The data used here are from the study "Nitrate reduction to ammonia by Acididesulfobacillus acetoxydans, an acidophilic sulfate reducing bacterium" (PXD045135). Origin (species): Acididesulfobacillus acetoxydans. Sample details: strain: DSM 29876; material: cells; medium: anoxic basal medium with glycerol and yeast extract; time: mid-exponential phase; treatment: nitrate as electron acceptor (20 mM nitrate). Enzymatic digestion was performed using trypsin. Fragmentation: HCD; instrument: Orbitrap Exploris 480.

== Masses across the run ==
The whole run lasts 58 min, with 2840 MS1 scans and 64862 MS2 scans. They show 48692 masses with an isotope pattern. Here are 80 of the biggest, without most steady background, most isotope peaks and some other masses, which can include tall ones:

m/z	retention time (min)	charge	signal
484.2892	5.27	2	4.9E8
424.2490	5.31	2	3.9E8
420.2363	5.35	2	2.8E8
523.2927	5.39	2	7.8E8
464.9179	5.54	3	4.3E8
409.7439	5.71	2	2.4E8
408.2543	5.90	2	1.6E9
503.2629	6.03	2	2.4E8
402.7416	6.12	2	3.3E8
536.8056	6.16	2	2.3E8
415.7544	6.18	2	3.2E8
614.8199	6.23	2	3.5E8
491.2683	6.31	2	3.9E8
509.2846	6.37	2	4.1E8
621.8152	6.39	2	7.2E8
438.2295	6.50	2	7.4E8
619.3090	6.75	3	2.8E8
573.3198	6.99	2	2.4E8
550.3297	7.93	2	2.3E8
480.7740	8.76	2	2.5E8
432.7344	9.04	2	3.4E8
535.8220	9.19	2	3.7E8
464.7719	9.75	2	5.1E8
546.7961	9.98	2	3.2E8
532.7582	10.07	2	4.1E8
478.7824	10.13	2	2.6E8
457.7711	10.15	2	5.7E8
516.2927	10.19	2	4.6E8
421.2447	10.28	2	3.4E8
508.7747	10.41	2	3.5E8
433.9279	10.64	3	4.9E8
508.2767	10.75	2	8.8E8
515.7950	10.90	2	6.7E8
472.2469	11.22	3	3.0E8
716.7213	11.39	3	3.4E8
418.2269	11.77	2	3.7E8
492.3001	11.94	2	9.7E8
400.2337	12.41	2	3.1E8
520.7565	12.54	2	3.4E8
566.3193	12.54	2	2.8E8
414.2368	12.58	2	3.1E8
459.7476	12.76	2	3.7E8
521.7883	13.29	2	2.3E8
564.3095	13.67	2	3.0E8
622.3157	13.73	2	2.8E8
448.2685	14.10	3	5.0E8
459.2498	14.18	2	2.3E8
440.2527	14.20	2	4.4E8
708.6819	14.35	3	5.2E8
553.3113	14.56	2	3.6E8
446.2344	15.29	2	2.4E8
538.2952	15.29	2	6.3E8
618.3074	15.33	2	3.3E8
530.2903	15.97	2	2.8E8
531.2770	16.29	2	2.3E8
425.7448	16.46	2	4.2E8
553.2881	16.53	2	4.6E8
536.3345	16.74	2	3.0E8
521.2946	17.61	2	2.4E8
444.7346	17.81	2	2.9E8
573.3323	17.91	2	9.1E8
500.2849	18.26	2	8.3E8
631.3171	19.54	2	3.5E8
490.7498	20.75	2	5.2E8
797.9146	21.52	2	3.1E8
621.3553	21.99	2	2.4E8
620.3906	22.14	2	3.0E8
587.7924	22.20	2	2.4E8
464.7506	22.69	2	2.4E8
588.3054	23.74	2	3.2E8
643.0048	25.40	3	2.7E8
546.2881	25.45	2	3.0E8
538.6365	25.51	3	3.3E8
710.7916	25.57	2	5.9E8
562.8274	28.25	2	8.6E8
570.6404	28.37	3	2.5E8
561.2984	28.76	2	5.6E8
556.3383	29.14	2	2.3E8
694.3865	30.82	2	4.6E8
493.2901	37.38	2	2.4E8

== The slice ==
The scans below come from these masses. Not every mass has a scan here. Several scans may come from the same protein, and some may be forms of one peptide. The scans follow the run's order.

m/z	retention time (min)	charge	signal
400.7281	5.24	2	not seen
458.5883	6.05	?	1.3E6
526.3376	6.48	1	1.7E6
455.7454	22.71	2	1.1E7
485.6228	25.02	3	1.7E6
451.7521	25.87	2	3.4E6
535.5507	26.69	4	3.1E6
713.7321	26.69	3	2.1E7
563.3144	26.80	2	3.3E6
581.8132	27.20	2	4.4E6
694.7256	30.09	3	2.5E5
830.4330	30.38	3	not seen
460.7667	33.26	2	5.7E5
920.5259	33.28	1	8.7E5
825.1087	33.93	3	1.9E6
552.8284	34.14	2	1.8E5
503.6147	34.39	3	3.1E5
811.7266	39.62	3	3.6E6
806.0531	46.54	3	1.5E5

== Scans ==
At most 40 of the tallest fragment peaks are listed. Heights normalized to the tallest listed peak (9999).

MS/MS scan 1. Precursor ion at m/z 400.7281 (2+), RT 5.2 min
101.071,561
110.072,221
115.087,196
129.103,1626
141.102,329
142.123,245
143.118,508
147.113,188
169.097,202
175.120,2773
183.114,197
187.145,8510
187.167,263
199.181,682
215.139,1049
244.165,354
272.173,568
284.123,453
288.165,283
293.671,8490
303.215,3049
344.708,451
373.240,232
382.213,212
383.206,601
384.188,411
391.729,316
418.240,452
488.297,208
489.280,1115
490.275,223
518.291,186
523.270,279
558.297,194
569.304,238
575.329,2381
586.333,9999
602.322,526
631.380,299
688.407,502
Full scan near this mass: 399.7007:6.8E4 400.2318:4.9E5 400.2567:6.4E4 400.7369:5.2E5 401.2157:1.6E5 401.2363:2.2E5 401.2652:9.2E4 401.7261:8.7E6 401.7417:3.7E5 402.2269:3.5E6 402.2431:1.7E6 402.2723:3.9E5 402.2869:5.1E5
Sequence: not identified

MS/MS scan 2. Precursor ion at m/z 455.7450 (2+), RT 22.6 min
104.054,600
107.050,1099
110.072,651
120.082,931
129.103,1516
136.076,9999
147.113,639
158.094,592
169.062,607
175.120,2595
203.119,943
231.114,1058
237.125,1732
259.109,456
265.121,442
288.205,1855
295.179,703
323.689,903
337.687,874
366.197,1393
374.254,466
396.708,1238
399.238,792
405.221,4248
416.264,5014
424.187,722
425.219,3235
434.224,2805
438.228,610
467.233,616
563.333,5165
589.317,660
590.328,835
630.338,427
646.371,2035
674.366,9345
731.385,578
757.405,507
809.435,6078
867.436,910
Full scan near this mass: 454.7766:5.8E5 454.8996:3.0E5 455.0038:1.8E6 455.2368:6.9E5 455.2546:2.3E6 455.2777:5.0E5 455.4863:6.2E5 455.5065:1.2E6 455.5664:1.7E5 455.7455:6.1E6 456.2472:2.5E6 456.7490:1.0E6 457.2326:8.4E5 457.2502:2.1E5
Sequence: TYT[Dehydrated]FQLR
Est. probability: 90%
Protein: Heme-binding protein A (DEACI_2838, A0A8S0Y3K4)
Assigned peaks: imm(F) 120.082; imm(Y) 136.076; y1-NH3 158.094; y1 175.120; T[Dehydrated]F-CO internal 203.119; T[Dehydrated]F internal 231.114; a2 237.125; b2 265.121; y2 288.205; y5 2+ 323.689; y6-NH3 2+ 396.708; y3-NH3 399.238; y6 2+ 405.221; y3 416.264; y4 563.333; y5 646.371; y6 809.435

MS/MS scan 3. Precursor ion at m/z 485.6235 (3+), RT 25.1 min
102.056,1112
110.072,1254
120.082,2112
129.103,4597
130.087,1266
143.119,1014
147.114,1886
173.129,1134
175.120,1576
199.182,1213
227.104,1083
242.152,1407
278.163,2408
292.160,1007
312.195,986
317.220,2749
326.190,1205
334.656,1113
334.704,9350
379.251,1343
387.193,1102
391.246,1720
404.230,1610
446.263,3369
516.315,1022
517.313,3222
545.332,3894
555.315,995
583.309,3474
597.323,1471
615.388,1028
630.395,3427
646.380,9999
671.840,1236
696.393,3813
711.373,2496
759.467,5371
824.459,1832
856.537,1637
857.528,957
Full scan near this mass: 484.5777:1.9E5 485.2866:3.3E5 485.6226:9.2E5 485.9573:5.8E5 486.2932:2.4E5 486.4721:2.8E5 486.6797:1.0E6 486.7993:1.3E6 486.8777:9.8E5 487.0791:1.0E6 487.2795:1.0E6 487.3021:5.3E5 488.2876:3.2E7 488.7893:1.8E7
Sequence: PEKEVILTVEGLK
Est. probability: 99%
Protein: Transcription elongation factor GreA (greA, A0A8S0XAJ1)
Assigned peaks: imm(E) 102.056; y1-H2O 129.103; y1-NH3 130.087; y1 147.114; b2 227.104; b5 2+ 292.160; y3 317.220; y4 446.263; y5 545.332; a5 555.315; b5 583.309; y6 646.380; b6 696.393; y7 759.467

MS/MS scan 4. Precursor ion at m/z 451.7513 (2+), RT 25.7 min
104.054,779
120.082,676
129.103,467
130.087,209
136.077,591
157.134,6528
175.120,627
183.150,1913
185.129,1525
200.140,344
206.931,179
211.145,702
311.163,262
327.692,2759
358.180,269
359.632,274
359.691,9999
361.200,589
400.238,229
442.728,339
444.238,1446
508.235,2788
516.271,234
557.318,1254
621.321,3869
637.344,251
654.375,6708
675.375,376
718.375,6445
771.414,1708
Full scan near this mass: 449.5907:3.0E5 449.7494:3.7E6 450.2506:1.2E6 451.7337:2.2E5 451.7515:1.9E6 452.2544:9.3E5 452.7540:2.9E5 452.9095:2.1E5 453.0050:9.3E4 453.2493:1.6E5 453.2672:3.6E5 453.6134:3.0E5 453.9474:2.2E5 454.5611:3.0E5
Sequence: ALPLM[Oxidation]WR
Est. probability: 99%
Protein: glycerol-3-phosphate dehydrogenase (DEACI_1301, A0A8S0W2E3)
Assigned peaks: imm(M) 104.054; a2 157.134; y1 175.120; LP-CO internal 183.150; b2 185.129; LP internal 211.145; y4 2+ 311.163; y5-CH4SO 2+ 327.692; PLM[Oxidation] internal 358.180; y5 2+ 359.691; y2 361.200; y3-CH4SO 444.238; y3 508.235; y4-CH4SO 557.318; y4 621.321; y5-CH4SO 654.375; y5 718.375

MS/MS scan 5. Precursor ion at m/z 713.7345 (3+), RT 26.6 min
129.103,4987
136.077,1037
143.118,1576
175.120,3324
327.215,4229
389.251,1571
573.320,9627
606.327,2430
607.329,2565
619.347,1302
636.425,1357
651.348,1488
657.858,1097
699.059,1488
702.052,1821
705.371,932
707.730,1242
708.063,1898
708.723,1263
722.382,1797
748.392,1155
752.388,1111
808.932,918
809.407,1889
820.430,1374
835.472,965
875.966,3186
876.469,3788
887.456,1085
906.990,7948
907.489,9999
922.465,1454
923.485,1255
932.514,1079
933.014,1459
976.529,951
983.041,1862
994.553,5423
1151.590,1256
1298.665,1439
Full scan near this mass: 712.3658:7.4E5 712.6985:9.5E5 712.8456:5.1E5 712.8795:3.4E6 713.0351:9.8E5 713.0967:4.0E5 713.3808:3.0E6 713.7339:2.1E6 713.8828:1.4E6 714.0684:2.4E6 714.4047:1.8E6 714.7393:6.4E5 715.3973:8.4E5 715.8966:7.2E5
Sequence: GIRPVLWGDQLRETELTR
Est. probability: 99%
Protein: glycerol-3-phosphate dehydrogenase (DEACI_1301, A0A8S0W2E3)
Assigned peaks: a2 143.118; y1 175.120; b3 327.215; y3 389.251; y9 2+ 573.320; y5 619.347; b6 636.425; p-H2O 3+ 707.730; p-NH3 3+ 708.063; y6 748.392; y12 2+ 752.388; y13 2+ 808.932; b15 2+ 875.966; b15 2+ M+1 876.469; y7-NH3 887.456; y15 2+ 906.990; y15 2+ M+1 907.489; b16 2+ 932.514; b16 2+ M+1 933.014; b9-H2O 976.529; b17 2+ 983.041; b9 994.553

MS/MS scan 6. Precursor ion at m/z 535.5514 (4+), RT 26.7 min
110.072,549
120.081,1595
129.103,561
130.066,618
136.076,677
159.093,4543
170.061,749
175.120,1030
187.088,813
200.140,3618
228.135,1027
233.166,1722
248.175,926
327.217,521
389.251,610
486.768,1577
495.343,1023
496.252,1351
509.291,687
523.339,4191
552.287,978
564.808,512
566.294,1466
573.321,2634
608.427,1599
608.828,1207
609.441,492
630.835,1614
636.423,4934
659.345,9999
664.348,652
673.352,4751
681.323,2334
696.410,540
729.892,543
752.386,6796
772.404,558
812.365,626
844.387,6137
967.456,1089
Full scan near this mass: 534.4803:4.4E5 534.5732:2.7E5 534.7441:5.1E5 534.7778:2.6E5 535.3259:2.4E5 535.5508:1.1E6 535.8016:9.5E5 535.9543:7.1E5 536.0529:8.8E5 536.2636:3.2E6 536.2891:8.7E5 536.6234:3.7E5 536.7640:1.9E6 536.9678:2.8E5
The same neutral mass as scan 5, at another charge and at about the same time. Recurring here: that scan's b3, b6, y1, y3, y9 2+ and y12 2+.
Sequence: GIRPVLWGDQLRETELTR
Est. probability: 99%
Protein: glycerol-3-phosphate dehydrogenase (DEACI_1301, A0A8S0W2E3)
Assigned peaks: imm(W) 159.093; y1 175.120; b3 327.217; y3 389.251; a5 495.343; y8 2+ 509.291; b5 523.339; y9-NH3 2+ 564.808; y9 2+ 573.321; a6 608.427; y10 2+ 630.835; b6 636.423; y11 2+ 659.345; b12 2+ 696.410; y12 2+ 752.386

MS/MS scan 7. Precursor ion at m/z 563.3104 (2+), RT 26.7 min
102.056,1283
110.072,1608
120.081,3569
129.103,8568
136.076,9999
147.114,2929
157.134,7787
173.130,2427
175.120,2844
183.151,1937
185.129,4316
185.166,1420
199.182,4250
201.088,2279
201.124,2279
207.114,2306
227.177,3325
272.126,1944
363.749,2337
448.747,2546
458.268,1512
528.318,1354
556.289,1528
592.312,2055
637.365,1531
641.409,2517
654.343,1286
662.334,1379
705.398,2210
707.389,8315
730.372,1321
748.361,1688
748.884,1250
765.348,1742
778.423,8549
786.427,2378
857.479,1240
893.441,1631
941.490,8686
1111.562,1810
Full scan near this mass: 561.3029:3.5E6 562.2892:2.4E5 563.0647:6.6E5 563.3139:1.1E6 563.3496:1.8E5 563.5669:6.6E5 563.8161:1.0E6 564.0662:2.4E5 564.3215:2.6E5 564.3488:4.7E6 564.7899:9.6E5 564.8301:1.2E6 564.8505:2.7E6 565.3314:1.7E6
Sequence: ALYAGNFTLR
Est. probability: 90%
Protein: 1-(5-phosphoribosyl)-5-[(5-phosphoribosylamino)methylideneamino] imidazole-4-carboxamide isomerase (hisA, A0A8S0XCF9)
Assigned peaks: imm(F) 120.081; imm(Y) 136.076; a2 157.134; y1 175.120; b2 185.129; y6 707.389; y7 778.423; y8 941.490

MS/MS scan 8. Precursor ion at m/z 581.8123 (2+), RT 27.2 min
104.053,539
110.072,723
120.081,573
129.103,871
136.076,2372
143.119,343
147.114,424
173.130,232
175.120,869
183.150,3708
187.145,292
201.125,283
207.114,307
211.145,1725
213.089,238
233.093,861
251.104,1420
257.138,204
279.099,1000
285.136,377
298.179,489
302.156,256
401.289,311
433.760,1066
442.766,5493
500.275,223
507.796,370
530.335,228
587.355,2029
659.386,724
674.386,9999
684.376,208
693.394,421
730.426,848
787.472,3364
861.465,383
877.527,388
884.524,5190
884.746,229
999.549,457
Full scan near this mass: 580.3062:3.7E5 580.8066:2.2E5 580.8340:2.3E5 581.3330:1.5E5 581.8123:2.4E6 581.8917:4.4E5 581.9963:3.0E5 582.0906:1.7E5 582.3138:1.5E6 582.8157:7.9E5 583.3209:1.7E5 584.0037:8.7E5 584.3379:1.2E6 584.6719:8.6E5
Sequence: YDPLSGELIR
Est. probability: 99%
Protein: glycerol-3-phosphate dehydrogenase (DEACI_1301, A0A8S0W2E3)
Assigned peaks: imm(Y) 136.076; LS-CO internal 173.130; y1 175.120; PL-CO internal 183.150; LS internal 201.125; PL internal 211.145; DP internal 213.089; a2 251.104; b2 279.099; PLS internal 298.179; y3 401.289; y8-H2O 2+ 433.760; y8 2+ 442.766; y9 2+ 500.275; y4 530.335; y5 587.355; y6 674.386; y7 787.472; y8 884.524; y9 999.549

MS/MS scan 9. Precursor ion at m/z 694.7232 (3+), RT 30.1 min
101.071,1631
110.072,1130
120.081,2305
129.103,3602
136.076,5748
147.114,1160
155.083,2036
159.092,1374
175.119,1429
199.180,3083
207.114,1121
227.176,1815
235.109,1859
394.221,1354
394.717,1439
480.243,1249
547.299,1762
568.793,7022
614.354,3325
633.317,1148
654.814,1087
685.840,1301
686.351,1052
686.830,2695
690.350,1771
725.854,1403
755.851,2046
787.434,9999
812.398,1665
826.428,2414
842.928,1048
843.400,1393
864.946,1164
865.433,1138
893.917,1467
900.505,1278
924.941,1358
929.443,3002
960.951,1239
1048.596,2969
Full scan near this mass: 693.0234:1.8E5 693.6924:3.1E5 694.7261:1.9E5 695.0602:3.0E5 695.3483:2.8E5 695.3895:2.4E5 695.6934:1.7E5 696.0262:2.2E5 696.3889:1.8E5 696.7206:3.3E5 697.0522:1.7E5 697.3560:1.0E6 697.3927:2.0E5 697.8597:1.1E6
Sequence: SGKEIVPDLATALPTITNGGK
Est. probability: 90%
Protein: Heme-binding protein A (DEACI_2838, A0A8S0Y3K4)
Assigned peaks: y1-H2O 129.103; y1 147.114; y8 2+ 394.221; b11-H2O 2+ 547.299; b6 614.354; y8 787.434; b8 826.428

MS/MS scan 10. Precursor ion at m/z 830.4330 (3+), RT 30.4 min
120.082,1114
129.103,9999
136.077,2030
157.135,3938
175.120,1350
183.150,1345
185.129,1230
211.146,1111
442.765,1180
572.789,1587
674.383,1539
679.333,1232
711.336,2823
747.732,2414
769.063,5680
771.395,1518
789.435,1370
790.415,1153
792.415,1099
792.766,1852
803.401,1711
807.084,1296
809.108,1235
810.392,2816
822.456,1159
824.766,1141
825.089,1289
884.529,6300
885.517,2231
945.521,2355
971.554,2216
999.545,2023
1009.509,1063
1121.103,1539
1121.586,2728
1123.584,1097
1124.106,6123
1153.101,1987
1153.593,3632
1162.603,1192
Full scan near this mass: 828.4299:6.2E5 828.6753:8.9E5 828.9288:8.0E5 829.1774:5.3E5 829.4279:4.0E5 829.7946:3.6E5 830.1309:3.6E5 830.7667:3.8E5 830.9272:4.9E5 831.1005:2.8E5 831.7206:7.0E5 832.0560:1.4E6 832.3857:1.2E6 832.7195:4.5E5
Against scan 4, this peptide measures about 1586.79 Da heavier. Shared peaks include that scan's b2 and y1. Shifted by that mass, divided by the ion's charge: scan 4's y5 2+ to 1153.101 (y19 2+ here).
Sequence: ALPLM[Oxidation]WREGEKYDPLSGELIR
Est. probability: 90%
Protein: glycerol-3-phosphate dehydrogenase (DEACI_1301, A0A8S0W2E3)
Assigned peaks: imm(Y) 136.077; a2 157.135; y1 175.120; b2 185.129; y8 2+ 442.765; y6 674.383; y19 3+ 769.063; b13 2+ 803.401; p-CH4SO 3+ 809.108; p-NH3 3+ 824.766; y8 884.529; y9 999.545; y19 2+ 1153.101; y19 2+ M+1 1153.593; y10 1162.603

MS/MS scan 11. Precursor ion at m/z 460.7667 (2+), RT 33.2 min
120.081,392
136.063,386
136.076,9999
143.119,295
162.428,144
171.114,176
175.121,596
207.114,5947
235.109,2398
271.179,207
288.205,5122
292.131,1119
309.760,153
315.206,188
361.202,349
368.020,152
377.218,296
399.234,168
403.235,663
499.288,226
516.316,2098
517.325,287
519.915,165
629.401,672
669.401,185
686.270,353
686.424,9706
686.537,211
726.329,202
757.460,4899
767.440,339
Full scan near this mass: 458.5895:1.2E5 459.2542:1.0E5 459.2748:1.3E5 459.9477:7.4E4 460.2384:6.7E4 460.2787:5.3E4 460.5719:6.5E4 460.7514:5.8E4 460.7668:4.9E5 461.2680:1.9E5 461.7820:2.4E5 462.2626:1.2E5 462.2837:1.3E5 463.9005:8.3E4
Sequence: YAGLLDLR
Est. probability: 99%
Protein: glycerol-3-phosphate dehydrogenase (DEACI_1301, A0A8S0W2E3)
Assigned peaks: imm(Y) 136.076; GL-CO internal 143.119; GL internal 171.114; y1 175.121; a2 207.114; b2 235.109; y2-NH3 271.179; y2 288.205; b3 292.131; y5 2+ 315.206; y3 403.235; y4-NH3 499.288; y4 516.316; y5 629.401; y6-NH3 669.401; y6 686.424; y7 757.460

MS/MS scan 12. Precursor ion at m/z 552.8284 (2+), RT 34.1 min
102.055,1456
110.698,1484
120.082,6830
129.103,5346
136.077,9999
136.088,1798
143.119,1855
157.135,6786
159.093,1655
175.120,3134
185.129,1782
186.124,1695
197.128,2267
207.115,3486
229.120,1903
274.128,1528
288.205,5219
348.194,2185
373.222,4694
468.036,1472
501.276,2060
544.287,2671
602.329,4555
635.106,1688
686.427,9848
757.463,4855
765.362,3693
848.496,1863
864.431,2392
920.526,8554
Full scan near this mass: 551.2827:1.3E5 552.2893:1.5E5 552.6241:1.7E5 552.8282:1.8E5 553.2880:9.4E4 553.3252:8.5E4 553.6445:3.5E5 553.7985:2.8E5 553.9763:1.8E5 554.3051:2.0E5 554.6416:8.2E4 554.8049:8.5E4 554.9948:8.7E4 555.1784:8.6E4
Compared with scan 11, this peptide measures about 184.12 Da heavier. Shared peaks include that scan's y1, y2, y6 and y7.
Sequence: AIYAGLLDLR
Est. probability: 99%
Protein: glycerol-3-phosphate dehydrogenase (DEACI_1301, A0A8S0W2E3)
Assigned peaks: imm(Y) 136.077; a2 157.135; y1 175.120; b2 185.129; LD internal 229.120; y2 288.205; b3 348.194; y6 686.427; y7 757.463; y8 920.526

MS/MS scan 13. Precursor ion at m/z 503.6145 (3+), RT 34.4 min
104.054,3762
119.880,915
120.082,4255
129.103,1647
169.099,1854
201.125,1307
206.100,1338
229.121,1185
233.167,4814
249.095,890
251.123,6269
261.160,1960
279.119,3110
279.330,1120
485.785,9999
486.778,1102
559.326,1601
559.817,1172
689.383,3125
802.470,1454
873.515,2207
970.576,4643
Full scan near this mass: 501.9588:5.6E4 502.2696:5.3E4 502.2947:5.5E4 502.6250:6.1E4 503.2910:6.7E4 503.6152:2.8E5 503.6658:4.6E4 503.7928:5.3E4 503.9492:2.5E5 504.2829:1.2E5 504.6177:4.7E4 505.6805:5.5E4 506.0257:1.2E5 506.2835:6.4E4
Sequence: MFIFPAIDLKEGK
Est. probability: 99%
Protein: 1-(5-phosphoribosyl)-5-[(5-phosphoribosylamino)methylideneamino] imidazole-4-carboxamide isomerase (hisA, A0A8S0XCF9)
Assigned peaks: imm(M) 104.054; imm(F) 120.082; y1-H2O 129.103; PA internal 169.099; ID-CO internal 201.125; ID internal 229.121; FI-CO internal 233.167; a2 251.123; FI internal 261.160; b2 279.119; y9 2+ 485.785; y10 2+ 559.326; y6 689.383; y7 802.470; y8 873.515; y9 970.576

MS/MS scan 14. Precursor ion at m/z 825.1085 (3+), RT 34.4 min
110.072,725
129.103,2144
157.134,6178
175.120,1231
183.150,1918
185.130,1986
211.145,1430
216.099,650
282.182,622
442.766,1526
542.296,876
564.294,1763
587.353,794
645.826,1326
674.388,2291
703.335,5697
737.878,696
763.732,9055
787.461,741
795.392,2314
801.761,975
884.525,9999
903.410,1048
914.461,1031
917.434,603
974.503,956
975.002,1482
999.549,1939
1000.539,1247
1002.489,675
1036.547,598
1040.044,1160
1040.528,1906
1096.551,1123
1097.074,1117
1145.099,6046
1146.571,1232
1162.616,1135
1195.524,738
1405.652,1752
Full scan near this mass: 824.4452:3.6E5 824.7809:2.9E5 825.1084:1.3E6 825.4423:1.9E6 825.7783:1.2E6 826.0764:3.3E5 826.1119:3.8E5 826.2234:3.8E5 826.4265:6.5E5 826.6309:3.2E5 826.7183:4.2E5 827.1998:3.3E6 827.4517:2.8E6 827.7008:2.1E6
Against scan 10, this peptide measures about 15.97 Da lighter. Shared peaks include that scan's b2, y1, y6, y8, y8 2+, y9 and y10. Shifted by that mass, divided by the ion's charge: scan 10's y19 2+ to 1145.099, y19 3+ to 763.732.
Sequence: ALPLMWREGEKYDPLSGELIR
Est. probability: 99%
Protein: glycerol-3-phosphate dehydrogenase (DEACI_1301, A0A8S0W2E3)
Assigned peaks: a2 157.134; y1 175.120; LP-CO internal 183.150; b2 185.130; LP internal 211.145; b3 282.182; y8 2+ 442.766; y5 587.353; y6 674.388; b12 2+ 737.878; y19 3+ 763.732; y7 787.461; b13 2+ 795.392; y8 884.525; y16 2+ 974.503; y16 2+ M+1 975.002; y9 999.549; b9-H2O 1036.547; y19 2+ 1145.099; y10 1162.616

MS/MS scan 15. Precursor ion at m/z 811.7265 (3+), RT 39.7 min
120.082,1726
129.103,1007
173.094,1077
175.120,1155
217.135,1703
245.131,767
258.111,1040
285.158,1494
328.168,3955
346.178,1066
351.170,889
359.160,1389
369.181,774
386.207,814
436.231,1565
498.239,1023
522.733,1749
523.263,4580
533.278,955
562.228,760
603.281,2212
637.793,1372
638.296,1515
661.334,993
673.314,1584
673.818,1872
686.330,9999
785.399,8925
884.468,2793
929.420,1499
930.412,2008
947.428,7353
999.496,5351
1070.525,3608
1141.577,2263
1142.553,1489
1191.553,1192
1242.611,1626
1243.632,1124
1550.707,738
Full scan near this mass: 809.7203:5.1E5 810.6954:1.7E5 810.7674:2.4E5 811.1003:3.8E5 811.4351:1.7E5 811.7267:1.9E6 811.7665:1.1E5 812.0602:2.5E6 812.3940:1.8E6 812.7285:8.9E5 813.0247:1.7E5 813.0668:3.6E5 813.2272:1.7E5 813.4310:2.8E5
Sequence: QGVTFQNGDPFTAADVVYSFNR
Est. probability: 99%
Protein: Heme-binding protein A (DEACI_2838, A0A8S0Y3K4)
Assigned peaks: imm(F) 120.082; TA internal 173.094; y1 175.120; PF-CO internal 217.135; PF internal 245.131; AAD internal 258.111; b3 285.158; PFT-H2O internal 328.168; PFT internal 346.178; TAAD internal 359.160; b4-NH3 369.181; b4 386.207; y3 436.231; y4 523.263; b5 533.278; PFTAAD internal 603.281; b6 661.334; y5 686.330; y6 785.399; y7 884.468; b9-H2O 929.420; b9-NH3 930.412; b9 947.428; y8 999.496; y9 1070.525; y10 1141.577; b11 1191.553; y11 1242.611

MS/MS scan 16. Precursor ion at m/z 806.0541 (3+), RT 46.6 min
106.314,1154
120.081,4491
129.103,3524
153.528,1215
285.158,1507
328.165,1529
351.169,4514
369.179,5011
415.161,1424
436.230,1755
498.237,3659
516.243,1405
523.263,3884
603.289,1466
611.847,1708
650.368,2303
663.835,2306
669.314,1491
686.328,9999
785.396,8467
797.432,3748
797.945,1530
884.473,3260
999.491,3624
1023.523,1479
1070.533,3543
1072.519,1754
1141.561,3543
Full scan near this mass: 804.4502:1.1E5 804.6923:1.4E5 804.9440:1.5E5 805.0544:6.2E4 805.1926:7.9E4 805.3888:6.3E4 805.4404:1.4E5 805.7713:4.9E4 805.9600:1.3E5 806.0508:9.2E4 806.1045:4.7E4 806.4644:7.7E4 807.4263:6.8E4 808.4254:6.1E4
Relative to scan 15, the neutral mass is about 17.02 Da lighter. The peaks in common include that scan's y3, y4, y5, y6, y7, y8, y9 and y10.
Sequence: [Gln->pyro-Glu]-QGVTFQNGDPFTAADVVYSFNR
Est. probability: 90%
Protein: Heme-binding protein A (DEACI_2838, A0A8S0Y3K4)
Assigned peaks: imm(F) 120.081; b4-H2O 351.169; b4 369.179; QNGD internal 415.161; y3 436.230; b5-H2O 498.237; b5 516.243; y4 523.263; y5 686.328; y6 785.396; y7 884.473; y8 999.491; y9 1070.533; y10 1141.561

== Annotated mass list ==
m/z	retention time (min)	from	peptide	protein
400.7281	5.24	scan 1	unassigned	-
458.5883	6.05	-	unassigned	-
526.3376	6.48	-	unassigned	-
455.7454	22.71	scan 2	TYT[Dehydrated]FQLR	Heme-binding protein A (A0A8S0Y3K4)
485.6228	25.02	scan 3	PEKEVILTVEGLK	greA
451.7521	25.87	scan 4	ALPLM[Oxidation]WR	glycerol-3-phosphate dehydrogenase (A0A8S0W2E3)
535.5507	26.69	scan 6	GIRPVLWGDQLRETELTR	glycerol-3-phosphate dehydrogenase (A0A8S0W2E3)
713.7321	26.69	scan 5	GIRPVLWGDQLRETELTR	glycerol-3-phosphate dehydrogenase (A0A8S0W2E3)
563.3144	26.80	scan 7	ALYAGNFTLR	hisA
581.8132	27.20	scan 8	YDPLSGELIR	glycerol-3-phosphate dehydrogenase (A0A8S0W2E3)
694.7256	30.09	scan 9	SGKEIVPDLATALPTITNGGK	Heme-binding protein A (A0A8S0Y3K4)
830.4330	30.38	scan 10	ALPLM[Oxidation]WREGEKYDPLSGELIR	glycerol-3-phosphate dehydrogenase (A0A8S0W2E3)
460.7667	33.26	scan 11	YAGLLDLR	glycerol-3-phosphate dehydrogenase (A0A8S0W2E3)
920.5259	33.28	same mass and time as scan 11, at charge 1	YAGLLDLR	glycerol-3-phosphate dehydrogenase (A0A8S0W2E3)
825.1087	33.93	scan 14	ALPLMWREGEKYDPLSGELIR	glycerol-3-phosphate dehydrogenase (A0A8S0W2E3)
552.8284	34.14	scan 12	AIYAGLLDLR	glycerol-3-phosphate dehydrogenase (A0A8S0W2E3)
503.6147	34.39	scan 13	MFIFPAIDLKEGK	hisA
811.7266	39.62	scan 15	QGVTFQNGDPFTAADVVYSFNR	Heme-binding protein A (A0A8S0Y3K4)
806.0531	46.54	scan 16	[Gln->pyro-Glu]-QGVTFQNGDPFTAADVVYSFNR	Heme-binding protein A (A0A8S0Y3K4)

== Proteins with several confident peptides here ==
- Scans 2, 9, 15 and 16: 3 peptides of Heme-binding protein A (DEACI_2838, A0A8S0Y3K4). These scans cover residues 91-140 of its 564 residues.
- Scans 4, 5, 6, 8, 10, 11, 12 and 14: 6 peptides of glycerol-3-phosphate dehydrogenase (DEACI_1301, A0A8S0W2E3). These scans cover residues 488-508 and 516-543 of its 549 residues.
- Scans 7 and 13: 2 peptides of 1-(5-phosphoribosyl)-5-[(5-phosphoribosylamino)methylideneamino] imidazole-4-carboxamide isomerase (hisA, A0A8S0XCF9). These scans cover residues 1-13 and 226-235 of its 243 residues.